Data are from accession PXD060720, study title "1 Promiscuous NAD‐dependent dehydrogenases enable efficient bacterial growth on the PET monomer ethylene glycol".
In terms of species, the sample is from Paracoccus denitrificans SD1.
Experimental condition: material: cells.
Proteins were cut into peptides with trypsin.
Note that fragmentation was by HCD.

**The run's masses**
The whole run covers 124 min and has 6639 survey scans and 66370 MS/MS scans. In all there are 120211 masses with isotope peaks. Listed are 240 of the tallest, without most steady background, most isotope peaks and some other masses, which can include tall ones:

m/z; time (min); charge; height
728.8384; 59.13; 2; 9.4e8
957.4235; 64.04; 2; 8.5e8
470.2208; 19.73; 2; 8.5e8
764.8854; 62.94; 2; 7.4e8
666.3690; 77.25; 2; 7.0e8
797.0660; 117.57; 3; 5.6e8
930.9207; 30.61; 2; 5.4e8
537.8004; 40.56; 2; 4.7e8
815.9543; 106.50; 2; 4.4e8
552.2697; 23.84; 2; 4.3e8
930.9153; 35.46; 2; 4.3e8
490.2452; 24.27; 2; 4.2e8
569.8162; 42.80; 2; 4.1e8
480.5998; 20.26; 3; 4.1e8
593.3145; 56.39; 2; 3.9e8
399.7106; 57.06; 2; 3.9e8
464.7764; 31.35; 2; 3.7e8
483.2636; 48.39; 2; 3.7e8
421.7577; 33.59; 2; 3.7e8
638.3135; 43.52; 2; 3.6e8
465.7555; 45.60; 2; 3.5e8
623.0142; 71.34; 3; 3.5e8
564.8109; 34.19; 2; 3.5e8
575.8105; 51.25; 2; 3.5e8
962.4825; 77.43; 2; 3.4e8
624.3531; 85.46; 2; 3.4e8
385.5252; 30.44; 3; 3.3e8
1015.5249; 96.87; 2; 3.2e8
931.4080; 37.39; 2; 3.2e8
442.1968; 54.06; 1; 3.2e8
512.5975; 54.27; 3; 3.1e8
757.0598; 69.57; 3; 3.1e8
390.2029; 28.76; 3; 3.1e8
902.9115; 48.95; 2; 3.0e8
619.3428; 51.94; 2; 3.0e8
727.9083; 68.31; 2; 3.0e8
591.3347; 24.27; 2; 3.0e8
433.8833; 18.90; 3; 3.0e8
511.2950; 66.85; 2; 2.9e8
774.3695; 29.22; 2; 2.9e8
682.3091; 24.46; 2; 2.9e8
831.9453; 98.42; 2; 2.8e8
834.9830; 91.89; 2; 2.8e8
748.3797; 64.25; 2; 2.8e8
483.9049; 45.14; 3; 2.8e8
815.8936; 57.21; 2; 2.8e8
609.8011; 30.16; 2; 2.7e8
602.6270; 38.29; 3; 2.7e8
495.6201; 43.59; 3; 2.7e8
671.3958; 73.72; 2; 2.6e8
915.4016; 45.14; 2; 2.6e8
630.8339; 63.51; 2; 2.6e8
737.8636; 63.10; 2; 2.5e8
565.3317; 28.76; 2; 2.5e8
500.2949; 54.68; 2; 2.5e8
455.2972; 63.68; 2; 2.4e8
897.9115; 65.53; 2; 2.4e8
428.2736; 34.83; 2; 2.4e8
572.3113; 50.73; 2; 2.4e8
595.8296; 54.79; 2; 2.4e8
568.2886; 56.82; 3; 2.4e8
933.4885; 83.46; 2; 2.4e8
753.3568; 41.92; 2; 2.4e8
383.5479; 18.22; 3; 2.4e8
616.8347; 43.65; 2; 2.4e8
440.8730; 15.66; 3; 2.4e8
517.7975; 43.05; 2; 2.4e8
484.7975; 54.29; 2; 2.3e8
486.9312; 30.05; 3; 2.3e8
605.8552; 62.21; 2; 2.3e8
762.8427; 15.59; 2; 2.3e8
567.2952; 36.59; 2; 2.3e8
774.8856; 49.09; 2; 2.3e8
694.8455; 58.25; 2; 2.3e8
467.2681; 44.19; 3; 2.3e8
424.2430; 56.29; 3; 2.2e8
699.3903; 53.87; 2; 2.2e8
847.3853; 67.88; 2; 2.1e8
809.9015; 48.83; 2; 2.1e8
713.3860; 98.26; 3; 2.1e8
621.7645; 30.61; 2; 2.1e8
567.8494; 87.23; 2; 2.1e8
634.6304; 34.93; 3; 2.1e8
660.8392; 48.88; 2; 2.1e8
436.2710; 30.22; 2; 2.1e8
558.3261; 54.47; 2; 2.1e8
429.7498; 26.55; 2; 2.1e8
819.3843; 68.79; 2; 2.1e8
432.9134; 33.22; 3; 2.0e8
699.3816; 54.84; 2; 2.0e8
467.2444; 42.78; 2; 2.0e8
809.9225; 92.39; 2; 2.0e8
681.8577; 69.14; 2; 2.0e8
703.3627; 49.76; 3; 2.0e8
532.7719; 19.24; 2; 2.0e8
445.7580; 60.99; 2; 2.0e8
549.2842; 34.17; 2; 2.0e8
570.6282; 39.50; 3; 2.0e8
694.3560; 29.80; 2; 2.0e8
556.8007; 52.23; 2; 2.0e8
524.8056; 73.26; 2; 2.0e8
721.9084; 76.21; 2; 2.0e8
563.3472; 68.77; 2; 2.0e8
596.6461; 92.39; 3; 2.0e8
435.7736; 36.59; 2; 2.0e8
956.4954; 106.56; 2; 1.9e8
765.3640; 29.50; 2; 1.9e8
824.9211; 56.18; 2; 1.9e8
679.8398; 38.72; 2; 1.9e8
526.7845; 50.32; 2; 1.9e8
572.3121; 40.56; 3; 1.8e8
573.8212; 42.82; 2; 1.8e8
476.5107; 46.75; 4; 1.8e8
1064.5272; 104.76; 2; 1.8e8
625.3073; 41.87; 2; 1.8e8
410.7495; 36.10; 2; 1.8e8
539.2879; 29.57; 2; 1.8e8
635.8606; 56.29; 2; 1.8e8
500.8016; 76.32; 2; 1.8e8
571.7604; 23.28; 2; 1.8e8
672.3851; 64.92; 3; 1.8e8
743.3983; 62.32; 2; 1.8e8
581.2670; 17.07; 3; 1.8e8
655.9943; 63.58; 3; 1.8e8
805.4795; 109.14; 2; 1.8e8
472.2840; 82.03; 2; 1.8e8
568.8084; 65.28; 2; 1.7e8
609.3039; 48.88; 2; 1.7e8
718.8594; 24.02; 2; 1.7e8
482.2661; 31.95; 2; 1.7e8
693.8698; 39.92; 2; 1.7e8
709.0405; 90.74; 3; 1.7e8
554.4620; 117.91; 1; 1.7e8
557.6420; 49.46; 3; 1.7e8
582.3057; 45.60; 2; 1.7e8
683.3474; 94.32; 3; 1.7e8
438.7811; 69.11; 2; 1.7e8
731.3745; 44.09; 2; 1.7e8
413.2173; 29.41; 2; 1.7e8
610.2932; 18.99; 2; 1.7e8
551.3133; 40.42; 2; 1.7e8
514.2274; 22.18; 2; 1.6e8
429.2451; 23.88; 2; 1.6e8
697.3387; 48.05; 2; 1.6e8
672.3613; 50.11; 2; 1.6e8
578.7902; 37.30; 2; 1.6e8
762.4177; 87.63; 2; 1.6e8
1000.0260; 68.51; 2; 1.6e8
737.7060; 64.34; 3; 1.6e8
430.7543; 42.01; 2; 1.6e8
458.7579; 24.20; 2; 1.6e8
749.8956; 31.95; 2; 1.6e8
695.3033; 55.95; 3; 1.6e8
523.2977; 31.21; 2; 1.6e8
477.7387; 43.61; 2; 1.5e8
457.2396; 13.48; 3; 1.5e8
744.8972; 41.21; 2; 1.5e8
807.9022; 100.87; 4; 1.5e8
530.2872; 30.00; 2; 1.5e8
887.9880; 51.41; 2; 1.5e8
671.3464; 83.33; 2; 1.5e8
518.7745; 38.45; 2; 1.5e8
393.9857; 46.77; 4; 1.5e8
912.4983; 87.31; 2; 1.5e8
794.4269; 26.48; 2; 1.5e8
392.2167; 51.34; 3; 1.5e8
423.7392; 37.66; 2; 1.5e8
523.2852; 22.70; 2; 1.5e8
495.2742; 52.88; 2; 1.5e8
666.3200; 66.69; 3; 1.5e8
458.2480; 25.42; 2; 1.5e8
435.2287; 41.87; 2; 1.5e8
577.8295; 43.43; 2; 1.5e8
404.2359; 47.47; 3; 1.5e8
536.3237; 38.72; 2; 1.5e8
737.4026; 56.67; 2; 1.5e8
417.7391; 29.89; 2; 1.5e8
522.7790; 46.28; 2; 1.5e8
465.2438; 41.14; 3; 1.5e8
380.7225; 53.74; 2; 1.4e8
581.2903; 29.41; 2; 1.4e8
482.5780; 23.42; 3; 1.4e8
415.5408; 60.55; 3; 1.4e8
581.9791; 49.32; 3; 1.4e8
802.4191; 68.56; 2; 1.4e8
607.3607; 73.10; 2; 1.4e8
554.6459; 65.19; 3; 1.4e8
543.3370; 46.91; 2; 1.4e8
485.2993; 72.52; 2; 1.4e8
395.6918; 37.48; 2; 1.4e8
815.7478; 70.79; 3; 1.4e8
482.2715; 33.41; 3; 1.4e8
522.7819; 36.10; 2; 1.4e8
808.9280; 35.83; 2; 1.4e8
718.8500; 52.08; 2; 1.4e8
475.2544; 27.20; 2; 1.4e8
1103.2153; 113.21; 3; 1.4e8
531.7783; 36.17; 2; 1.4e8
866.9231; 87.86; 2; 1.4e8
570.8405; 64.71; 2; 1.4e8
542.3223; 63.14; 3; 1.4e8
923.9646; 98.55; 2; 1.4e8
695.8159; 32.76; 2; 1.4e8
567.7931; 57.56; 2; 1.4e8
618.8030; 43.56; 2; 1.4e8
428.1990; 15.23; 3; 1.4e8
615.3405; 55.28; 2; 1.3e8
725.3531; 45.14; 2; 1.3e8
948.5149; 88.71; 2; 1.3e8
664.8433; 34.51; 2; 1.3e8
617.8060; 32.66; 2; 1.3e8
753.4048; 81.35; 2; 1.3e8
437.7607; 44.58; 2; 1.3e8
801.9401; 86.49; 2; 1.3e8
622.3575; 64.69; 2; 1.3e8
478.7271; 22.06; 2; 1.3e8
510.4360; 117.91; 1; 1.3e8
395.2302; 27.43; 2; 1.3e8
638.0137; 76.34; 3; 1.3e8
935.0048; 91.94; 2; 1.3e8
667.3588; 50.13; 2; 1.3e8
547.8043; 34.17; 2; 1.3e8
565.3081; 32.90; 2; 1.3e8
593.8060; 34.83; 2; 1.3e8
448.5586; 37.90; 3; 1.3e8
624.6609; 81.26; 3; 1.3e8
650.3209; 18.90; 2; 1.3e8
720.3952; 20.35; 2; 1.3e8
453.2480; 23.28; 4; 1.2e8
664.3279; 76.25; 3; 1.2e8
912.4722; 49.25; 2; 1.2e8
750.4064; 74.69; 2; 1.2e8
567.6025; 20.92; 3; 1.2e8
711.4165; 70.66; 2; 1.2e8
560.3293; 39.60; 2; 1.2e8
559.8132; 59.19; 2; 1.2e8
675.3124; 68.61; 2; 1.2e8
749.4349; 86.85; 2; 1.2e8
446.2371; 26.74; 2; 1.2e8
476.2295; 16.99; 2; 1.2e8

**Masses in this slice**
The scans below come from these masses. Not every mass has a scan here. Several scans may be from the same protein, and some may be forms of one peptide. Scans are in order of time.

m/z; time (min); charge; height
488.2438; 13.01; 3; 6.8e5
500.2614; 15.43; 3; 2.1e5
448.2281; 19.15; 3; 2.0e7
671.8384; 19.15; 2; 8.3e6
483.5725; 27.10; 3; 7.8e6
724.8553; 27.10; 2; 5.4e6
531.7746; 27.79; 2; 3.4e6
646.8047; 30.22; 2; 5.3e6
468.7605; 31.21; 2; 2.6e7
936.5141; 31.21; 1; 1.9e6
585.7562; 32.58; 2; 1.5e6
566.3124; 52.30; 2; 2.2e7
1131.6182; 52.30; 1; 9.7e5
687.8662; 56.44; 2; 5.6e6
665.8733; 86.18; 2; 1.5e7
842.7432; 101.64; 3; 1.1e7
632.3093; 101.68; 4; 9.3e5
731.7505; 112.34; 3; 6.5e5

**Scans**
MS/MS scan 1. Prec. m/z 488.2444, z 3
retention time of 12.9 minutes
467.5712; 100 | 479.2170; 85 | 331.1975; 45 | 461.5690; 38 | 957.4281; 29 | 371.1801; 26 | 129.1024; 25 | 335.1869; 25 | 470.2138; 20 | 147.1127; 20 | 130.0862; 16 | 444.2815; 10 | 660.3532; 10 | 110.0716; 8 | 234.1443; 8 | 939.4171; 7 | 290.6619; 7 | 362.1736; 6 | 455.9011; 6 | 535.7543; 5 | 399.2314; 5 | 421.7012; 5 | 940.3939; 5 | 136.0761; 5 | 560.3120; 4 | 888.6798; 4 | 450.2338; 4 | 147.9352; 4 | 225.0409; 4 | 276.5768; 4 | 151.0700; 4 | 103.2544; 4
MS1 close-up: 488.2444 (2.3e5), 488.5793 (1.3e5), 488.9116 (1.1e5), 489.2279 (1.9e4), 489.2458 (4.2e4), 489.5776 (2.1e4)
Putative peptide: RLESMGETDIPSK, very strong, 99%
Source protein: a variant or close relative of Transcriptional repressor NrdR (nrdR, A1B2B8)
Peak annotations:
y1	147.1127
y2	234.1443
y3	331.1975
y4	444.2815
y6	660.3532
b3	399.2314
y1-H2O	129.1024
y1-NH3	130.0862

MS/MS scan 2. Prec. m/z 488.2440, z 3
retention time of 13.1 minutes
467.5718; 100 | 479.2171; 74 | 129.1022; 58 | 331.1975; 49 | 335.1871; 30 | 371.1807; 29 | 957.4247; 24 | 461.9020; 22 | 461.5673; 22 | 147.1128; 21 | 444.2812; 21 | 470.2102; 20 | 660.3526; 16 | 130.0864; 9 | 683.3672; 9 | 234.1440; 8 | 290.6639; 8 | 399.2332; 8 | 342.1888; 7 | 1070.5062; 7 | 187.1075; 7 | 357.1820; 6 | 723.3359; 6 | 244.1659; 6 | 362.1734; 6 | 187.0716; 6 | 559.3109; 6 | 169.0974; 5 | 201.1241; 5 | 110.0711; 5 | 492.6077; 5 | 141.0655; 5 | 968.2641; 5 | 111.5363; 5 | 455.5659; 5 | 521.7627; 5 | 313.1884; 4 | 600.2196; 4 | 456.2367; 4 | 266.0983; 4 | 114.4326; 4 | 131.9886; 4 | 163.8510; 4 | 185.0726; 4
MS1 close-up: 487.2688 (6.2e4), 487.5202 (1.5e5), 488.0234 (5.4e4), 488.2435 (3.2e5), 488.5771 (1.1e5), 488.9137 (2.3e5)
The same precursor as scan 1 and at about the same time. Shared peaks include that scan's b3, y1, y2, y3, y4 and y6.
Putative peptide: RLESMGETDIPSK, very strong, 99%
Source protein: a variant or close relative of Transcriptional repressor NrdR (nrdR, A1B2B8)
Peak annotations:
y1	147.1128
y2	234.1440
y3	331.1975
y4	444.2812
y5	559.3109
y6	660.3526
b3	399.2332
y1-H2O	129.1022
y1-NH3	130.0864
y3-H2O	313.1884

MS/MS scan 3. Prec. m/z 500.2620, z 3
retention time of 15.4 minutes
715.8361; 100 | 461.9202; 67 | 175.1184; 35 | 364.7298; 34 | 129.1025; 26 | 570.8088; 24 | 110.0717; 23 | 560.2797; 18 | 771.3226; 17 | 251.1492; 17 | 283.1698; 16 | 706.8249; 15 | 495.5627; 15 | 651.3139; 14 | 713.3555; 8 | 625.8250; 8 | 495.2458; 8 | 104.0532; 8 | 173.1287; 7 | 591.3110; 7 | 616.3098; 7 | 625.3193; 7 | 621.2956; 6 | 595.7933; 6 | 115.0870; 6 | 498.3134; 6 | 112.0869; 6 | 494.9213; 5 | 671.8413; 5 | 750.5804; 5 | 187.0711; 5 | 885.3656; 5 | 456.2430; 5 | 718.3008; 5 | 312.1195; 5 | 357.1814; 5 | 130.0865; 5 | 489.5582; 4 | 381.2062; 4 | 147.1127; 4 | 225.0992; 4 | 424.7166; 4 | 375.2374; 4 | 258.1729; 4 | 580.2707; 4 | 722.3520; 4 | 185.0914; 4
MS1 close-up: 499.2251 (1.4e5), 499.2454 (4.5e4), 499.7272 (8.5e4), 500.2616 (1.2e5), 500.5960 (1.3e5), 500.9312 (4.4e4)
Putative peptide: DSRPAEDNVAIRR, strong, 85%; or none of these, very weak, 15%
Source protein: Transcriptional repressor NrdR (nrdR, A1B2B8)
Peak annotations:
y1	175.1184
y4++	258.1729
y6++	364.7298
y10++	570.8088
y12+++	461.9202
b7	771.3226
b8	885.3656
y4-NH3	498.3134
R-NH3 immonium	112.0869

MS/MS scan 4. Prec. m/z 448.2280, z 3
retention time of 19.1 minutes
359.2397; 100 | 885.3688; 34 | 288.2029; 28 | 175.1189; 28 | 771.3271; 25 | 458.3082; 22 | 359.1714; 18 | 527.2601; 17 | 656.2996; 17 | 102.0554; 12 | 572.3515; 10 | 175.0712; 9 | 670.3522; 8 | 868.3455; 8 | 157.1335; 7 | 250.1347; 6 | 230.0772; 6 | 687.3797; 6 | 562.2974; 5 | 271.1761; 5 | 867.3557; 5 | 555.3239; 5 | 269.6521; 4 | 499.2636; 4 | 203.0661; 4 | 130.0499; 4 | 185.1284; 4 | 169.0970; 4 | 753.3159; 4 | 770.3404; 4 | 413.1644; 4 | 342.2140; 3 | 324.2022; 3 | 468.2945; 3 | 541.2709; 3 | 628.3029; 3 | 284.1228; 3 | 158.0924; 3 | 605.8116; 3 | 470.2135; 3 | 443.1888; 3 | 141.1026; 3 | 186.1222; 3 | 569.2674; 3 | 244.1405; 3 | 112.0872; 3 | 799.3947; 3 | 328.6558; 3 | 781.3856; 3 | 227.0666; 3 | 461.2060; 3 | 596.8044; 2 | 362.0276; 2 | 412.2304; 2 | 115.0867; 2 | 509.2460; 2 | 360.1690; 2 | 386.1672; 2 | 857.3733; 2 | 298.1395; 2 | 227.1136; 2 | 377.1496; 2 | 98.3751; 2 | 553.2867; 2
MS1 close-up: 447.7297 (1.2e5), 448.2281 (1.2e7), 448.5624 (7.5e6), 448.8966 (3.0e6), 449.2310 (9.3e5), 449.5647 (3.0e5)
Relative to scan 3, this peptide measures about 156.10 Da lighter. The peaks in common include scan 3's b7, b8 and y1.
Putative peptide: DSRPAEDNVAIR, very strong, 99%
Source protein: Transcriptional repressor NrdR (nrdR, A1B2B8)
Peak annotations:
y1	175.1189
y2	288.2029
y3	359.2397
y4	458.3082
y5	572.3515
y6	687.3797
b2	203.0661
b3	359.1714
b5	527.2601
b6	656.2996
b6++	328.6558
b7	771.3271
b7++	386.1672
b8	885.3688
b8++	443.1888
y1-NH3	158.0924
y2-NH3	271.1761
y3-NH3	342.2140
y5-NH3	555.3239
y6-NH3	670.3522
y7-NH3	799.3947
y10-NH3++	562.2974
y11-NH3++	605.8116
b5-H2O	509.2460
b7-H2O	753.3159
b8-H2O	867.3557
b8-NH3	868.3455
a2	175.0712
a5	499.2636
a6	628.3029
a8	857.3733
int(PA-CO)	141.1026
int(AI-CO)	157.1335
int(PA)	169.0970
int(AI)	185.1284
int(DN)	230.0772
int(SR)	244.1405
int(PAE)	298.1395
int(SRPA)	412.2304
int(PAED)	413.1644
E immonium	102.0554
R-NH3 immonium	112.0872

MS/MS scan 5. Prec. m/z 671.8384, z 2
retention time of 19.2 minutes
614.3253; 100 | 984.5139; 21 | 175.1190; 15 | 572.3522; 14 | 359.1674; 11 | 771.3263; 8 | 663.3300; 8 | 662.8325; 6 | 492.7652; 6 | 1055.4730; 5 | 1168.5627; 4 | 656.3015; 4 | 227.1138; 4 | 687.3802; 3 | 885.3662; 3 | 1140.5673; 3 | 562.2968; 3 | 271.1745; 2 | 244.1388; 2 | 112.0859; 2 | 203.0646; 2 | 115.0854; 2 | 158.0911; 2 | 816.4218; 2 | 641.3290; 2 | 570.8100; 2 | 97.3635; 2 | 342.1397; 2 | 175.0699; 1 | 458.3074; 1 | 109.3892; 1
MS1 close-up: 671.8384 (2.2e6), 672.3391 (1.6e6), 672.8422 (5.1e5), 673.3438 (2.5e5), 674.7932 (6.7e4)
The same neutral mass as scan 4, at another charge and at about the same time. Shared peaks include that scan's b3, b6, b7, b8, y1, y4, y5 and y6.
Putative peptide: DSRPAEDNVAIR, very strong, 99%
Source protein: Transcriptional repressor NrdR (nrdR, A1B2B8)
Peak annotations:
y1	175.1190
y4	458.3074
y5	572.3522
y6	687.3802
y7	816.4218
y9	984.5139
y9++	492.7652
y10++	570.8100
y11++	614.3253
b2	203.0646
b3	359.1674
b6	656.3015
b7	771.3263
b8	885.3662
b10	1055.4730
b11	1168.5627
y1-NH3	158.0911
y2-NH3	271.1745
y10-NH3++	562.2968
b3-NH3	342.1397
a2	175.0699
a11	1140.5673
p-H2O++	662.8325
p-NH3++	663.3300
int(SR)	244.1388
R-NH3 immonium	112.0859

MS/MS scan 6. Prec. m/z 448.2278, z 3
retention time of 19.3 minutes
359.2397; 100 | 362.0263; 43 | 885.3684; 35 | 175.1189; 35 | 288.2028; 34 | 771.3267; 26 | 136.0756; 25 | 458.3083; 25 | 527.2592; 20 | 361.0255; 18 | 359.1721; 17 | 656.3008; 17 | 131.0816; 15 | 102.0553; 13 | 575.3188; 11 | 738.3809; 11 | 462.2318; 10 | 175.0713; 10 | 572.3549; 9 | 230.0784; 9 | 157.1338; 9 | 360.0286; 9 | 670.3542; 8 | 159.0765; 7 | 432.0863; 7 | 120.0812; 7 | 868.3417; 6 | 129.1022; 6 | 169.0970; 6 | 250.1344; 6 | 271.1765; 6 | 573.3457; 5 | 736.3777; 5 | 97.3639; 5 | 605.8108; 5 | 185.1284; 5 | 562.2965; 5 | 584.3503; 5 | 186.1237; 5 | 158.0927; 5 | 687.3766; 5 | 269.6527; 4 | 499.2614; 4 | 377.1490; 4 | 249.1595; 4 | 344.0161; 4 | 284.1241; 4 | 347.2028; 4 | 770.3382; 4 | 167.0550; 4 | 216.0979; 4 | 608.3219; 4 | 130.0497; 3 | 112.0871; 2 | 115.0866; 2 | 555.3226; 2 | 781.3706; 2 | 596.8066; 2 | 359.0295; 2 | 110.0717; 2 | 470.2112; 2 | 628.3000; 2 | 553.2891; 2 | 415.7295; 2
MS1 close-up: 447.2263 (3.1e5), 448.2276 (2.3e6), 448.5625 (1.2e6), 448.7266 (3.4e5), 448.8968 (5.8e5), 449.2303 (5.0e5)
The same precursor as scan 4 and at about the same time. Recurring here: that scan's b7, b8, y1, y2, y3, y4, y5 and y6.
Putative peptide: DSRPAEDNVAIR, very strong, 99%
Source protein: Transcriptional repressor NrdR (nrdR, A1B2B8)
Peak annotations:
y1	175.1189
y2	288.2028
y3	359.2397
y4	458.3083
y5	572.3549
y6	687.3766
b5	527.2592
b6	656.3008
b7	771.3267
b8	885.3684
y1-NH3	158.0927
y2-NH3	271.1765
y5-NH3	555.3226
y6-NH3	670.3542
y10-NH3++	562.2965
y11-NH3++	605.8108
b8-NH3	868.3417
a2	175.0713
a5	499.2614
a6	628.3000
int(AI-CO)	157.1338
int(PA)	169.0970
int(AI)	185.1284
int(DN)	230.0784
E immonium	102.0553
R-NH3 immonium	112.0871

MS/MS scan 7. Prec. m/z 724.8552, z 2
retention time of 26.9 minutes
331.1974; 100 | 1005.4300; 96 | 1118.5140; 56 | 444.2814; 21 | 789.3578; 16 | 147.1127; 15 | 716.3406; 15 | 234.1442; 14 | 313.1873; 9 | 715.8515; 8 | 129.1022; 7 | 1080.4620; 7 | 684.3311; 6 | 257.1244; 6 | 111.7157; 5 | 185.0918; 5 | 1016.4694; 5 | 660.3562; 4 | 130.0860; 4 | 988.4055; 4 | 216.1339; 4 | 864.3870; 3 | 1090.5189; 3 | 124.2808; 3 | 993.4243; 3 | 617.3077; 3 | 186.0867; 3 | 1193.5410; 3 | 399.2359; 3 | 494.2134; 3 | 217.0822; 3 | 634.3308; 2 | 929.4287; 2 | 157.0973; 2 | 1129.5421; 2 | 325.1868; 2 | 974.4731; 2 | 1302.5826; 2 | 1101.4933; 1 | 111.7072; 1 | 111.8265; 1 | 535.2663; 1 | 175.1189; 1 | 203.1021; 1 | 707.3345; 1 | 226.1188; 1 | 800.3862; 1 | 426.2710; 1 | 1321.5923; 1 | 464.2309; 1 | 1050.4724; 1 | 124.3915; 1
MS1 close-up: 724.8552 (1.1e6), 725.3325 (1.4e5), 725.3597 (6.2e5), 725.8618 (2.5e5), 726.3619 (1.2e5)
Putative peptide: RLESMGDTDIPSK, very strong, 99%
Source protein: Transcriptional repressor NrdR (nrdR, A1B2B8)
Peak annotations:
y1	147.1127
y2	234.1442
y3	331.1974
y4	444.2814
y6	660.3562
y10	1050.4724
b3	399.2359
b5	617.3077
b7	789.3578
b9	1005.4300
b10	1118.5140
y1-H2O	129.1022
y1-NH3	130.0860
y2-H2O	216.1339
y3-H2O	313.1873
y4-H2O	426.2710
b9-NH3	988.4055
b9-H2O++	494.2134
b10-NH3	1101.4933
a10	1090.5189
p-H2O++	715.8515
p-NH3++	716.3406
int(PS-CO)	157.0973
int(PS)	185.0918
int(ES)	217.0822
Apparently also in the isolation window: QGALSEDDVAAAM(ox)R (2+, m/z 725.33): y1 175.1189, b2 186.0867, b3 257.1244, y4 464.2309, y5 535.2663, y6 634.3308, y8 864.3870, y9 993.4243, y10 1080.4620, y11 1193.5410

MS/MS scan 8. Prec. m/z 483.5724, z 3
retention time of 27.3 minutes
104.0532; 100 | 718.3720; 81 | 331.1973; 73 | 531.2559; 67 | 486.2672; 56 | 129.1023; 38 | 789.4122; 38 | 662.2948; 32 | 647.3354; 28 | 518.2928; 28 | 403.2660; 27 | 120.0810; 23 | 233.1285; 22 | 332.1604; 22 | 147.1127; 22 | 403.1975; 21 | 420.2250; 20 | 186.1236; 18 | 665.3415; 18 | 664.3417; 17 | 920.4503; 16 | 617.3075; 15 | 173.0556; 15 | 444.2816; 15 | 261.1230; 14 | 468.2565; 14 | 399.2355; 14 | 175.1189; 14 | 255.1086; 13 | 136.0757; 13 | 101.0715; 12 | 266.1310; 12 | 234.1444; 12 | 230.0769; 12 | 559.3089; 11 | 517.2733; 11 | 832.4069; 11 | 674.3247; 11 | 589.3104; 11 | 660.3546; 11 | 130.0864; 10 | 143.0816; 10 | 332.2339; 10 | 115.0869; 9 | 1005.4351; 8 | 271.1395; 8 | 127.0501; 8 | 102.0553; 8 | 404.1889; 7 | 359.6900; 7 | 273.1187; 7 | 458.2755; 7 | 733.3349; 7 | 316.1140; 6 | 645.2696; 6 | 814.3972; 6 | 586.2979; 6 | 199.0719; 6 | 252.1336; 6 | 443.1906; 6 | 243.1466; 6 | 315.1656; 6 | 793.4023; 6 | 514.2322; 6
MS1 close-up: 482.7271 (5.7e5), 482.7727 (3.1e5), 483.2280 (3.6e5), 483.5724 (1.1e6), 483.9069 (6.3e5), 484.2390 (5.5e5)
The same neutral mass as scan 7, in a different charge state and at about the same time. Recurring here: scan 7's b3, b5, b9, y1, y2, y3, y4 and y6.
Putative peptide: RLESMGDTDIPSK, very strong, 99%
Source protein: Transcriptional repressor NrdR (nrdR, A1B2B8)
Peak annotations:
y1	147.1127
y2	234.1444
y3	331.1973
y4	444.2816
y5	559.3089
y6	660.3546
y8	832.4069
b3	399.2355
b4	486.2672
b5	617.3075
b6	674.3247
b9	1005.4351
y1-H2O	129.1023
y1-NH3	130.0864
y8-H2O	814.3972
b4-H2O	468.2565
a4	458.2755
a5	589.3104
E immonium	102.0553
M immonium	104.0532
Apparently also in the isolation window: GDGAFLNDR (2+, m/z 482.73): b2 173.0556, y1 175.1189, b3 230.0769, y3 404.1889, y4 517.2733, y5 664.3417

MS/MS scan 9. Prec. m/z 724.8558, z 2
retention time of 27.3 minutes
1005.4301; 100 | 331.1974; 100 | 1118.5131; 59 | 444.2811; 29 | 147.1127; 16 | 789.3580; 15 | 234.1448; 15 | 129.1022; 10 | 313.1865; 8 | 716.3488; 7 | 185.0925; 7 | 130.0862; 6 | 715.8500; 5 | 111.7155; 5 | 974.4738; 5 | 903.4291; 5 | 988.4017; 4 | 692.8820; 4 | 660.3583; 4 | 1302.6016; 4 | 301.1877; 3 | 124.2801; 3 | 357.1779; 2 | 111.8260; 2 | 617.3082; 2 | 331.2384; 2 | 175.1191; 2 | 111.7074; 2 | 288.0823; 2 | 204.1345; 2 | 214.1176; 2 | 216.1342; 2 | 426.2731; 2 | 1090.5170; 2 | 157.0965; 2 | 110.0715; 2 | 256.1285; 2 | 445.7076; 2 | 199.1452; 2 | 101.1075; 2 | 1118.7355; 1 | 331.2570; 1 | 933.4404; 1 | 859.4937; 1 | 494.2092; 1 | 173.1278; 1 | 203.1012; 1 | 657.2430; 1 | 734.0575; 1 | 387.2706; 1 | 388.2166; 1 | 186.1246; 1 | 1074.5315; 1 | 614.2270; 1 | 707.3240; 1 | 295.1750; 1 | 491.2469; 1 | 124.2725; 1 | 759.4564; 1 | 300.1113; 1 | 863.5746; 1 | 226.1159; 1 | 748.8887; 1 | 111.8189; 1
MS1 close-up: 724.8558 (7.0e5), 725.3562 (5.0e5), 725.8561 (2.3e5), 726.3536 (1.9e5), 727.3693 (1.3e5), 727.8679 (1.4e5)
Same precursor as scan 7 and at about the same time. Shared peaks include that scan's b7, b9, b10, y1, y2, y3, y4 and y6.
Putative peptide: RLESMGDTDIPSK, very strong, 99%
Source protein: Transcriptional repressor NrdR (nrdR, A1B2B8)
Peak annotations:
y1	147.1127
y2	234.1448
y3	331.1974
y4	444.2811
y6	660.3583
b5	617.3082
b7	789.3580
b8++	445.7076
b9	1005.4301
b10	1118.5131
b12	1302.6016
y1-H2O	129.1022
y1-NH3	130.0862
y2-H2O	216.1342
y3-H2O	313.1865
y4-H2O	426.2731
b9-NH3	988.4017
b9-H2O++	494.2092
a10	1090.5170
p-H2O++	715.8500
p-NH3++	716.3488
int(PS-CO)	157.0965
int(PS)	185.0925
K immonium	101.1075

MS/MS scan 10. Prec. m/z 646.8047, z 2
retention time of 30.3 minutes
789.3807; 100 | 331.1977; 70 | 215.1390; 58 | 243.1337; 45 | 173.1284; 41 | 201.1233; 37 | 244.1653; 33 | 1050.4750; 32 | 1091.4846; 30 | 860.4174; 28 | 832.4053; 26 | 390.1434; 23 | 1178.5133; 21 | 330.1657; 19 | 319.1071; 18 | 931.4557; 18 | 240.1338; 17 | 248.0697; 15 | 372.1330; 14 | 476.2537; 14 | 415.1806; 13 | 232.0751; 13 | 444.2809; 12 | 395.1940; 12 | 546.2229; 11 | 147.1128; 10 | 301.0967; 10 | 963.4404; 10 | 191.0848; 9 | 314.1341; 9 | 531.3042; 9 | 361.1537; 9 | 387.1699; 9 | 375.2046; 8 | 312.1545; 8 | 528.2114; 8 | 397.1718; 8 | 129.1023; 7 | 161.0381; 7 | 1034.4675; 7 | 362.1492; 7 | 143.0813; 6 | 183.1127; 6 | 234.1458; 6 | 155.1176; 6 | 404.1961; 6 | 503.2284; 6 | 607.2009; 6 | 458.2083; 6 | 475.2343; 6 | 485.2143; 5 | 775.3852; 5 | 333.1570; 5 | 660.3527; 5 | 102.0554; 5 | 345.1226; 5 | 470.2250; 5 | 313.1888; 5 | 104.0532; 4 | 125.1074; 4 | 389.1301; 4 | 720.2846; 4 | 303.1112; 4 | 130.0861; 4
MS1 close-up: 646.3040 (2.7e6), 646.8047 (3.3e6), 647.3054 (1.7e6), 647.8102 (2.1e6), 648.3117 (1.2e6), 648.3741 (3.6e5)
Relative to scan 8, this peptide measures about 156.10 Da lighter. Recurring here: that scan's y1, y2, y3, y4, y6 and y8. Shifted by that mass: that scan's b3 to 243.1337 (b2 here), b4 to 330.1657 (b3 here).
Putative peptide: LESMGDTDIPSK, very strong, 99%
Source protein: Transcriptional repressor NrdR (nrdR, A1B2B8)
Peak annotations:
y1	147.1128
y2	234.1458
y3	331.1977
y4	444.2809
y6	660.3527
y7	775.3852
y8	832.4053
y9	963.4404
y10	1050.4750
b2	243.1337
b3	330.1657
y1-H2O	129.1023
y1-NH3	130.0861
y3-H2O	313.1888
b3-H2O	312.1545
a2	215.1390
int(GDTD)	389.1301
E immonium	102.0554
M immonium	104.0532

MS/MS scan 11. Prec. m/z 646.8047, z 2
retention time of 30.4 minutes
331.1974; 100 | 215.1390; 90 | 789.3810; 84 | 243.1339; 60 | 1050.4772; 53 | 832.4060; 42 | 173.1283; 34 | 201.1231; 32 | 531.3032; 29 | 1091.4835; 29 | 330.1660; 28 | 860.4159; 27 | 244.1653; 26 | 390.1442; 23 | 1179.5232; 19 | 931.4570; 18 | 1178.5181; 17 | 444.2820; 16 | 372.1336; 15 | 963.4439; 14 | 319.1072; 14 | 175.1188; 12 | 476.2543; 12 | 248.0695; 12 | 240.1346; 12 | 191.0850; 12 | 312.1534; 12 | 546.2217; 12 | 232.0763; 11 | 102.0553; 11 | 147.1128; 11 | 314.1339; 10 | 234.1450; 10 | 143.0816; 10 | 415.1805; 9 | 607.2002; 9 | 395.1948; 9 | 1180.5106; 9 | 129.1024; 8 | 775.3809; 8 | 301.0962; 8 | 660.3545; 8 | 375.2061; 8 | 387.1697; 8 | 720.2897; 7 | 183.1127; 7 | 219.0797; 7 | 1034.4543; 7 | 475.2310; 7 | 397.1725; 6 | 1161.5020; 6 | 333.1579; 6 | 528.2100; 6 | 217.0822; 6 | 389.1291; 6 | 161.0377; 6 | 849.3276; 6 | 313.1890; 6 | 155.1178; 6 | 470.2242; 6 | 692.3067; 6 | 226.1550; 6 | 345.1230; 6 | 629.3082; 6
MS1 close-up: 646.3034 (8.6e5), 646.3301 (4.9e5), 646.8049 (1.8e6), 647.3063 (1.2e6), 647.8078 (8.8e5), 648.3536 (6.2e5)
The same precursor as scan 10 and at about the same time. The peaks in common include scan 10's y2, y3, y4, y6, y7, y8, y9 and y10.
Putative peptide: LESMGDTDIPSK, very strong, 99%
Source protein: Transcriptional repressor NrdR (nrdR, A1B2B8)
Peak annotations:
y1	147.1128
y2	234.1450
y3	331.1974
y4	444.2820
y6	660.3545
y7	775.3809
y8	832.4060
y9	963.4439
y10	1050.4772
y11	1179.5232
b2	243.1339
b3	330.1660
b8	849.3276
y1-H2O	129.1024
y3-H2O	313.1890
y11-H2O	1161.5020
b3-H2O	312.1534
a2	215.1390
int(SM-CO)	191.0850
int(ES)	217.0822
int(SM)	219.0797
int(GDTD)	389.1291
E immonium	102.0553

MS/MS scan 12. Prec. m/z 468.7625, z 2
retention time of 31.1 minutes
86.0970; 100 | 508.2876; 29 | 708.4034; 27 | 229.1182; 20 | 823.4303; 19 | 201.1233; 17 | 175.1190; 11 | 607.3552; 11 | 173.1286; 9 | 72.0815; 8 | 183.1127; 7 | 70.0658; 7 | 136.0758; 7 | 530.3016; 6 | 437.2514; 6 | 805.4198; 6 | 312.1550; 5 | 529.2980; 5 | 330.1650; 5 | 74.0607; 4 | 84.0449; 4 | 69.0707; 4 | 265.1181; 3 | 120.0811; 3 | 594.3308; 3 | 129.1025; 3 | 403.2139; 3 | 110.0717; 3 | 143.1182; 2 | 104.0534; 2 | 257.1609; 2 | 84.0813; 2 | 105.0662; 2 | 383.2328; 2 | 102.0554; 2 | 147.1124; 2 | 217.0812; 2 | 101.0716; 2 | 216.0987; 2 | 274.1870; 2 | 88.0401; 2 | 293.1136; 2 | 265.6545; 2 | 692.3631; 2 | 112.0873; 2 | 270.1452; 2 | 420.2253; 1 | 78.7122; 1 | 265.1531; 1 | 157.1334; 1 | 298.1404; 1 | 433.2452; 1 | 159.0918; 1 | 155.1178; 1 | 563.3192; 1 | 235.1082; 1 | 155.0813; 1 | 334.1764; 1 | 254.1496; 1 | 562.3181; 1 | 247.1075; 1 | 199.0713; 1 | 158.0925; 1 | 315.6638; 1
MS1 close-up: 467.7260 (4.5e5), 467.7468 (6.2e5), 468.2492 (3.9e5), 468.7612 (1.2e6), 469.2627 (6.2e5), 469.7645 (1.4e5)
Putative peptide: IDTVAYVR, very strong, 99%
Source protein: Transcriptional repressor NrdR (nrdR, A1B2B8)
Peak annotations:
y1	175.1190
y2	274.1870
y3	437.2514
y4	508.2876
y5	607.3552
y6	708.4034
y7	823.4303
b2	229.1182
b3	330.1650
y1-NH3	158.0925
y2-NH3	257.1609
y3-NH3	420.2253
y7-H2O	805.4198
y7-H2O++	403.2139
b3-H2O	312.1550
a2	201.1233
int(DT-H2O)	199.0713
int(DT)	217.0812
int(AY)	235.1082
int(VAY)	334.1764
int(VAYV)	433.2452
V immonium	72.0815
T immonium	74.0607
L/I immonium	86.0970
D immonium	88.0401
R-NH3 immonium	112.0873
Y immonium	136.0758

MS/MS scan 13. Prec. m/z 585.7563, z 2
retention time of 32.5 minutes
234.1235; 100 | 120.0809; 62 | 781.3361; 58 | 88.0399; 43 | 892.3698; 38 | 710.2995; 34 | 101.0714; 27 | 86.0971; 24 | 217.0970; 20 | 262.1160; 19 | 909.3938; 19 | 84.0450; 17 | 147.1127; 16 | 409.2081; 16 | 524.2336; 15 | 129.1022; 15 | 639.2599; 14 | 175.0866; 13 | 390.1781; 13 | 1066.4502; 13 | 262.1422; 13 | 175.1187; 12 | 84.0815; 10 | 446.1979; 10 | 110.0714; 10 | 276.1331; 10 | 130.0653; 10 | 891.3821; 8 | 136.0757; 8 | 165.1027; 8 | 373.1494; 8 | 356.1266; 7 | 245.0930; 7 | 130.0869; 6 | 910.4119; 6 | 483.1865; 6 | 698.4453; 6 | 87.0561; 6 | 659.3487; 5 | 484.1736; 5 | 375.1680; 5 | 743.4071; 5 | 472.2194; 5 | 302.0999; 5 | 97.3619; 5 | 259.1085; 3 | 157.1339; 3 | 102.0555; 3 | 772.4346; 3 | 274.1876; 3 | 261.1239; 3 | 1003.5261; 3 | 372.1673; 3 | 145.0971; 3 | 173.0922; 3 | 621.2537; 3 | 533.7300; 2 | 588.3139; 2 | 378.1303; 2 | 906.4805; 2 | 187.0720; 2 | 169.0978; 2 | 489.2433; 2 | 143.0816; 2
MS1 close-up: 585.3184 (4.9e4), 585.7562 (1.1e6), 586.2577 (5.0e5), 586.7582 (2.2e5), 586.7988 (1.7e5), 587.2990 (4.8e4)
Putative peptide: NFQAADDFDK, very strong, 99%
Source protein: Transcriptional repressor NrdR (nrdR, A1B2B8)
Peak annotations:
y1	147.1127
y2	262.1422
y3	409.2081
y4	524.2336
y5	639.2599
y6	710.2995
y7	781.3361
y8	909.3938
b2	262.1160
b3	390.1781
y1-H2O	129.1022
y1-NH3	130.0869
y5-H2O	621.2537
y8-H2O	891.3821
y8-NH3	892.3698
y8-H2O++	446.1979
b2-NH3	245.0930
b3-H2O	372.1673
b3-NH3	373.1494
a1	87.0561
a2	234.1235
int(AA)	143.0816
int(AD)	187.0720
int(FQ)	276.1331
int(ADD)	302.0999
int(DDF)	378.1303
Q-NH3 immonium	84.0450
K-NH3 immonium	84.0815
D immonium	88.0399
Q immonium	101.0714
F immonium	120.0809

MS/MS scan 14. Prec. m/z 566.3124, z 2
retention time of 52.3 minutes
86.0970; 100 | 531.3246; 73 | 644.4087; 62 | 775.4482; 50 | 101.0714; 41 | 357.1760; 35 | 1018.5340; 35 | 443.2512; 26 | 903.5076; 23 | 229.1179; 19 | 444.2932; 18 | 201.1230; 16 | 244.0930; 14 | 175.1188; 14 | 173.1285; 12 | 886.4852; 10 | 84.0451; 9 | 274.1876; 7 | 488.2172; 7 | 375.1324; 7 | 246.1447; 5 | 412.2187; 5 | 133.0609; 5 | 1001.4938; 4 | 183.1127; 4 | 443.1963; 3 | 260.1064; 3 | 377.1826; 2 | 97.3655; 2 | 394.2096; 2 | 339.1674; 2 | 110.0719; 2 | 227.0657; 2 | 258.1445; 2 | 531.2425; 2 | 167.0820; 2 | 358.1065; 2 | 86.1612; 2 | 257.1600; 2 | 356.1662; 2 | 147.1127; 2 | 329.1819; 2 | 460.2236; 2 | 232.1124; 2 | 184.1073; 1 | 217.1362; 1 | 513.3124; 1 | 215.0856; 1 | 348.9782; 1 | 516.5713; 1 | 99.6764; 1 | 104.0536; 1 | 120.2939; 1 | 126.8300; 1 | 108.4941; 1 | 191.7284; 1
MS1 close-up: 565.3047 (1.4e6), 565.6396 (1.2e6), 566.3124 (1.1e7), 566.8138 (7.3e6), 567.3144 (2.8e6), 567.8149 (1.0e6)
Putative peptide: IDQMISGIVR, very strong, 99%
Source protein: Transcriptional repressor NrdR (nrdR, A1B2B8)
Peak annotations:
y1	175.1188
y2	274.1876
y4	444.2932
y5	531.3246
y6	644.4087
y7	775.4482
y8	903.5076
y9	1018.5340
b2	229.1179
b3	357.1760
b4	488.2172
y2-NH3	257.1600
y5-H2O	513.3124
y8-NH3	886.4852
y8-H2O++	443.2512
b3-H2O	339.1674
a2	201.1230
a3	329.1819
a4	460.2236
int(QM-CO)	232.1124
int(DQ)	244.0930
int(ISG)	258.1445
int(QM)	260.1064
int(DQM)	375.1324
Q-NH3 immonium	84.0451
L/I immonium	86.0970
Q immonium	101.0714
M immonium	104.0536

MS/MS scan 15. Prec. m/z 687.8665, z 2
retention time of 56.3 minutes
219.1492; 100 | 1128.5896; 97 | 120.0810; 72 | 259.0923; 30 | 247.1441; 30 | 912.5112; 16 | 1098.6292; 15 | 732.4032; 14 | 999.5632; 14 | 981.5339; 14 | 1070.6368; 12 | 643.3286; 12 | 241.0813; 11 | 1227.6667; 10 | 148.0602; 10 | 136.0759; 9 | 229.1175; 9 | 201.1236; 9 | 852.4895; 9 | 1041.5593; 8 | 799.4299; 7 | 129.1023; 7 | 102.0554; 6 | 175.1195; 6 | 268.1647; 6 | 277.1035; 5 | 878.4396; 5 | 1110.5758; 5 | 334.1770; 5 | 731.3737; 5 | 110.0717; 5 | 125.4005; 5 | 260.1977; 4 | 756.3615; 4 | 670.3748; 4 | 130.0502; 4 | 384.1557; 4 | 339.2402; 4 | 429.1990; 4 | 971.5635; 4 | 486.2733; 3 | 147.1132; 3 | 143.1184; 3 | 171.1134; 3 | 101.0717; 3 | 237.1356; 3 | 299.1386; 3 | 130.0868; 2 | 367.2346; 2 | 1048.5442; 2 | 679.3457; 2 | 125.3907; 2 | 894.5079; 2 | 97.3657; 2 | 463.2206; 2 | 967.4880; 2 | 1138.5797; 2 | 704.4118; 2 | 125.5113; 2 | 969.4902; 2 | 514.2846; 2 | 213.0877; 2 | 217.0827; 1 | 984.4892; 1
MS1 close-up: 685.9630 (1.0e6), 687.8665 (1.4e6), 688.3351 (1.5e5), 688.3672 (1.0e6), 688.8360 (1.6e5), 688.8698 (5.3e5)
Putative peptide: FVSELRPGLVEE, very strong, 99%
Source protein: Transcriptional repressor NrdR (nrdR, A1B2B8)
Peak annotations:
y1	148.0602
y2	277.1035
y6	643.3286
y7	799.4299
y8	912.5112
y9	1041.5593
y10	1128.5896
b2	247.1441
b3	334.1770
b4	463.2206
b6	732.4032
b9	999.5632
b10	1098.6292
b11	1227.6667
y1-H2O	130.0502
y2-H2O	259.0923
y8-H2O	894.5079
y10-H2O	1110.5758
a2	219.1492
a6	704.4118
a9	971.5635
a10	1070.6368
int(GL-CO)	143.1184
int(GL)	171.1134
int(VE-CO)	201.1236
int(SE)	217.0827
int(VE)	229.1175
int(PGL)	268.1647
int(PGLV)	367.2346
E immonium	102.0554
F immonium	120.0810

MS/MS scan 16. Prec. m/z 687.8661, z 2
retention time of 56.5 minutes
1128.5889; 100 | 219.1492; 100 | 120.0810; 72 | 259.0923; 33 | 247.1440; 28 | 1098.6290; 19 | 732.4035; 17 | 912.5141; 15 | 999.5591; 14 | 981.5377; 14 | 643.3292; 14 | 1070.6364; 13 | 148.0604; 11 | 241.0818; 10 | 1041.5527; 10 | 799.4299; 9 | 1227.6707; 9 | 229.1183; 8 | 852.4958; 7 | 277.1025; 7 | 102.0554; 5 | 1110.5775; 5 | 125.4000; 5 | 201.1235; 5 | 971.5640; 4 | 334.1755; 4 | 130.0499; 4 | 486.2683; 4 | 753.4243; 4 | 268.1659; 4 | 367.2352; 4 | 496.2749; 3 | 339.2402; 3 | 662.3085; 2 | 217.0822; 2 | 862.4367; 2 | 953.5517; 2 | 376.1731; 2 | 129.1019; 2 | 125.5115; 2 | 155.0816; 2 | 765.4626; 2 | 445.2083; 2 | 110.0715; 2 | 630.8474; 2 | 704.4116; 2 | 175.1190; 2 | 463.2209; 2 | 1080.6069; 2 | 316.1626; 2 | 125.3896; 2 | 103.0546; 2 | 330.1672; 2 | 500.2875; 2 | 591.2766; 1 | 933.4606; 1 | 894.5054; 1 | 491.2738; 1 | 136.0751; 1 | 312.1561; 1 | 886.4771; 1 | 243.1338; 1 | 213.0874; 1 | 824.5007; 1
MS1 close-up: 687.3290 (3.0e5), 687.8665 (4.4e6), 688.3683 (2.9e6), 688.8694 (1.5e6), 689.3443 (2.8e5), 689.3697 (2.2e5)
Same precursor as scan 15 and at about the same time. The peaks in common include scan 15's b11, y1, y2, y6, y7, y8, y9 and y10.
Putative peptide: FVSELRPGLVEE, very strong, 99%
Source protein: Transcriptional repressor NrdR (nrdR, A1B2B8)
Peak annotations:
y1	148.0604
y2	277.1025
y3	376.1731
y6	643.3292
y7	799.4299
y8	912.5141
y9	1041.5527
y10	1128.5889
b2	247.1440
b3	334.1755
b4	463.2209
b6	732.4035
b8	886.4771
b9	999.5591
b9++	500.2875
b10	1098.6290
b11	1227.6707
y1-H2O	130.0499
y2-H2O	259.0923
y8-H2O	894.5054
y10-H2O	1110.5775
b3-H2O	316.1626
b4-H2O	445.2083
b9-H2O++	491.2738
a2	219.1492
a6	704.4116
a9	971.5640
a10	1070.6364
int(PG)	155.0816
int(VE-CO)	201.1235
int(SE)	217.0822
int(VE)	229.1183
int(EL)	243.1338
int(PGL)	268.1659
int(SEL-H2O)	312.1561
int(SEL)	330.1672
int(PGLV)	367.2352
int(SELR)	486.2683
int(PGLVE)	496.2749
E immonium	102.0554
F immonium	120.0810

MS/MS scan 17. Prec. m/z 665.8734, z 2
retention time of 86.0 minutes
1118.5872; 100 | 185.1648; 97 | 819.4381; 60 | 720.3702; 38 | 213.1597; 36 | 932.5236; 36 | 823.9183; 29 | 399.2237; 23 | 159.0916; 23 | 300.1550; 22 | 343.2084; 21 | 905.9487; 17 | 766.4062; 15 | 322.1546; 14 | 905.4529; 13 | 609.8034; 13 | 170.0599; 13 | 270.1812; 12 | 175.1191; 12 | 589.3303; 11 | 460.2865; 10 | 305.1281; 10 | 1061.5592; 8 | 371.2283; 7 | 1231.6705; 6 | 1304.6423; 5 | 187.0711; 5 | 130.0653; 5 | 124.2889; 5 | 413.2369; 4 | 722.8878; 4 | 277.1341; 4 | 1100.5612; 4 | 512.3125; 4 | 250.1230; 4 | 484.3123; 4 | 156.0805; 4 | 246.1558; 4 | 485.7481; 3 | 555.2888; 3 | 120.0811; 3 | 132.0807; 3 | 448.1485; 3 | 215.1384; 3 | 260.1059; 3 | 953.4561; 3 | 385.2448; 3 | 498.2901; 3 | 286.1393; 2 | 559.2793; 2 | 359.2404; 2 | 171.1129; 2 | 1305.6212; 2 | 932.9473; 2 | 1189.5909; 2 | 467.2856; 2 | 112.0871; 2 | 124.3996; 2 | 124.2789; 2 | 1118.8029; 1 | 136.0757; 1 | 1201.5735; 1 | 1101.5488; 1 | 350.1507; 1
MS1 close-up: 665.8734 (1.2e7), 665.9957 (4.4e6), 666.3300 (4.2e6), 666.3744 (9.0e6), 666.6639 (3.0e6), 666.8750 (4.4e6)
Putative peptide: VIGEIVMETLAR, very strong, 99%
Source protein: Transcriptional repressor NrdR (nrdR, A1B2B8)
Peak annotations:
y1	175.1191
y2	246.1558
y3	359.2404
y4	460.2865
y5	589.3303
y6	720.3702
y7	819.4381
y8	932.5236
y9	1061.5592
y10	1118.5872
y11	1231.6705
b2	213.1597
b3	270.1812
b4	399.2237
b5	512.3125
a2	185.1648
a4	371.2283
a5	484.3123
int(IG)	171.1129
int(GE)	187.0711
int(TL)	215.1384
int(IGE)	300.1550
int(IGEI)	413.2369
R-NH3 immonium	112.0871

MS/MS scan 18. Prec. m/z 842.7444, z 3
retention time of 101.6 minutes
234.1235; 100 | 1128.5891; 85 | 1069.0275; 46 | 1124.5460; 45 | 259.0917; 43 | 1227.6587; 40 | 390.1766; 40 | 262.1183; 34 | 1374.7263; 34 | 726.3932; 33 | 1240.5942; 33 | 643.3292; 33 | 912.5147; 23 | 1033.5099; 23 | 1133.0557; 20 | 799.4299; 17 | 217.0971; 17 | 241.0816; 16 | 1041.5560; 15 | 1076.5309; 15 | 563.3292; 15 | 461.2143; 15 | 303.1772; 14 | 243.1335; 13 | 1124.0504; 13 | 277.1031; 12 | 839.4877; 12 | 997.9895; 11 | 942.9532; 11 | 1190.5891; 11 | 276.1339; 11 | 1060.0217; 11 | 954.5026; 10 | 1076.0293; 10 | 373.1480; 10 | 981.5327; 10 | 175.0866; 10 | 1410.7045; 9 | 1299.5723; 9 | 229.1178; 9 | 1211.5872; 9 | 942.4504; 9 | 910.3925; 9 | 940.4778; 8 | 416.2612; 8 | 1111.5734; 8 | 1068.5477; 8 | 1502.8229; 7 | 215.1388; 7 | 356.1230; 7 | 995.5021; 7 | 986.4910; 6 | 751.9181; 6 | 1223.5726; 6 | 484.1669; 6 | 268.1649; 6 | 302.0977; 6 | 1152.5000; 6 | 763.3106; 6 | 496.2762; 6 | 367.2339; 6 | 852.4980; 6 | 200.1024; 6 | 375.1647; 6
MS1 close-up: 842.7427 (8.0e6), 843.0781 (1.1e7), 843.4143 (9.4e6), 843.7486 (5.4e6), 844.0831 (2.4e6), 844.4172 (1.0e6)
Compared with scan 15, this peptide measures about 1151.49 Da heavier. The peaks in common include that scan's y2, y6, y7, y8, y9 and y10.
Putative peptide: NFQAADDFDKFVSELRPGLVEE, very strong, 99%
Source protein: Transcriptional repressor NrdR (nrdR, A1B2B8)
Peak annotations:
y2	277.1031
y6	643.3292
y7	799.4299
y8	912.5147
y9	1041.5560
y10	1128.5891
y11	1227.6587
y12	1374.7263
y13	1502.8229
y13++	751.9181
y16++	940.4778
y17++	997.9895
y18++	1033.5099
y19++	1069.0275
y20++	1133.0557
b2	262.1183
b3	390.1766
b4	461.2143
b10	1152.5000
b11	1299.5723
b16++	942.4504
b19++	1076.0293
y2-H2O	259.0917
y10-NH3	1111.5734
y19-H2O++	1060.0217
y20-H2O++	1124.0504
y20-NH3++	1124.5460
b3-NH3	373.1480
a2	234.1235
int(QA)	200.1024
int(EL-CO)	215.1388
int(VE)	229.1178
int(EL)	243.1335
int(PGL)	268.1649
int(FQ)	276.1339
int(ADD)	302.0977
int(PGLV)	367.2339
int(PGLVE)	496.2762
b16++ isotope	942.9532
b19++ isotope	1076.5309

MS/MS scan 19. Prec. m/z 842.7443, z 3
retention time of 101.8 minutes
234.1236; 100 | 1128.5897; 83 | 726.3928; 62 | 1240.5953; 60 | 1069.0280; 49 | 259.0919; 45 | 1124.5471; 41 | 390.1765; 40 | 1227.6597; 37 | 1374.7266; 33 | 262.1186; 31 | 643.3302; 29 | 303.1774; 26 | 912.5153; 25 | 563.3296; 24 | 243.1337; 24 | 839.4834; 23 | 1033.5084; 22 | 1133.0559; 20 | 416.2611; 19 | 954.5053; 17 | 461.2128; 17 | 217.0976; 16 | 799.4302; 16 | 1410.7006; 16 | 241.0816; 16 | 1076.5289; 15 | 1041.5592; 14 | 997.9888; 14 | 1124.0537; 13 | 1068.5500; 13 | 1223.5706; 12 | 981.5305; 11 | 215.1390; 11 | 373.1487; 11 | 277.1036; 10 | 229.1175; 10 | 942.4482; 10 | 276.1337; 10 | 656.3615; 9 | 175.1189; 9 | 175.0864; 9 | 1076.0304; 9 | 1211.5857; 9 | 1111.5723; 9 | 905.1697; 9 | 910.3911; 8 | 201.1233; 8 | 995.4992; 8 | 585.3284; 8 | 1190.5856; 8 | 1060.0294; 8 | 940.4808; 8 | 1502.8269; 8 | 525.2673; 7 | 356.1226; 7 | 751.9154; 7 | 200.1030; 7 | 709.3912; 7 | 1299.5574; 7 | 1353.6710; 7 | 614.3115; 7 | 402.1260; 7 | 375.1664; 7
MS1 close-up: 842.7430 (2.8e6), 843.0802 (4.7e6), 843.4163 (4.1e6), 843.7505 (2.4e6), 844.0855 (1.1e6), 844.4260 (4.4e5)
The same precursor as scan 18 and at about the same time. Recurring here: scan 18's y12, y13, y13++, y16++, y17++, y18++, y19++ and y20++.
Putative peptide: NFQAADDFDKFVSELRPGLVEE, very strong, 99%
Source protein: Transcriptional repressor NrdR (nrdR, A1B2B8)
Peak annotations:
y2	277.1036
y6	643.3302
y7	799.4302
y8	912.5153
y9	1041.5592
y10	1128.5897
y11	1227.6597
y12	1374.7266
y13	1502.8269
y13++	751.9154
y16++	940.4808
y17++	997.9888
y18++	1033.5084
y19++	1069.0280
y20++	1133.0559
b2	262.1186
b3	390.1765
b4	461.2128
b11	1299.5574
b16++	942.4482
b19++	1076.0304
y2-H2O	259.0919
y10-NH3	1111.5723
y19-H2O++	1060.0294
y20-H2O++	1124.0537
y20-NH3++	1124.5471
b3-NH3	373.1487
a2	234.1236
int(QA)	200.1030
int(VE-CO)	201.1233
int(EL-CO)	215.1390
int(VE)	229.1175
int(EL)	243.1337
int(FQ)	276.1337
b19++ isotope	1076.5289

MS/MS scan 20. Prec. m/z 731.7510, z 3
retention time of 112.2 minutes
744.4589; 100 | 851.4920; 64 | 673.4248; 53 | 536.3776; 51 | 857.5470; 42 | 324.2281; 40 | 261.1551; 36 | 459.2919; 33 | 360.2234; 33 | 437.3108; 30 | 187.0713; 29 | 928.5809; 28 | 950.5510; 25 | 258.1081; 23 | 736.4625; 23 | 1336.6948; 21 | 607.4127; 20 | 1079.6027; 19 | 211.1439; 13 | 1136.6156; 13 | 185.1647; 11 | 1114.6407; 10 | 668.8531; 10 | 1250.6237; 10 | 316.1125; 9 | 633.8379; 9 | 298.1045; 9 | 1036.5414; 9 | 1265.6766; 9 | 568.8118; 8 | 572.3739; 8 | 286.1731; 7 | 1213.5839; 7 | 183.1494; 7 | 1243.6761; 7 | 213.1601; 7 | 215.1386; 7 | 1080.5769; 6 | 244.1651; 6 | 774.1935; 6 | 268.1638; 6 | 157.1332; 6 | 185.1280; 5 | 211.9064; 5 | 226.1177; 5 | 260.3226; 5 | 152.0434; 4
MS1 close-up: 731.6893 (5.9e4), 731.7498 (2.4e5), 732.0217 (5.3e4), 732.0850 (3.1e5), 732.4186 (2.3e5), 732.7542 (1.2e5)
Putative peptide: none found

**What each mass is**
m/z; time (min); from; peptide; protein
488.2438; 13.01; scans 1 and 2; RLESMGETDIPSK; a variant or close relative of nrdR
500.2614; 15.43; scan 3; DSRPAEDNVAIRR; nrdR
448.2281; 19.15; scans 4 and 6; DSRPAEDNVAIR; nrdR
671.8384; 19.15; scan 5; DSRPAEDNVAIR; nrdR
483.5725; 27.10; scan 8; RLESMGDTDIPSK; nrdR
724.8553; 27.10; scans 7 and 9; RLESMGDTDIPSK; nrdR
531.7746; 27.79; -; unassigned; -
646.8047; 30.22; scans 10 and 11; LESMGDTDIPSK; nrdR
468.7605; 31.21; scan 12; IDTVAYVR; nrdR
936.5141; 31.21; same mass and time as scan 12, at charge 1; IDTVAYVR; nrdR
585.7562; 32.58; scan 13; NFQAADDFDK; nrdR
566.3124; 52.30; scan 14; IDQMISGIVR; nrdR
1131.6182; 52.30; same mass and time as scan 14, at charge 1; IDQMISGIVR; nrdR
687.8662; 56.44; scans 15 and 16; FVSELRPGLVEE; nrdR
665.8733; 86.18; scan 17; VIGEIVMETLAR; nrdR
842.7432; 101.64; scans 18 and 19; NFQAADDFDKFVSELRPGLVEE; nrdR
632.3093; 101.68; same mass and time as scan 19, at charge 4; NFQAADDFDKFVSELRPGLVEE; nrdR
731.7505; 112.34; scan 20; unassigned; -

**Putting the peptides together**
- Scans 1, 2, 3, 4, 5, 6, 7, 8, 9, 10, 11, 12, 13, 14, 15, 16, 17, 18 and 19: 11 peptides of Transcriptional repressor NrdR (nrdR, A1B2B8) or of its close relatives.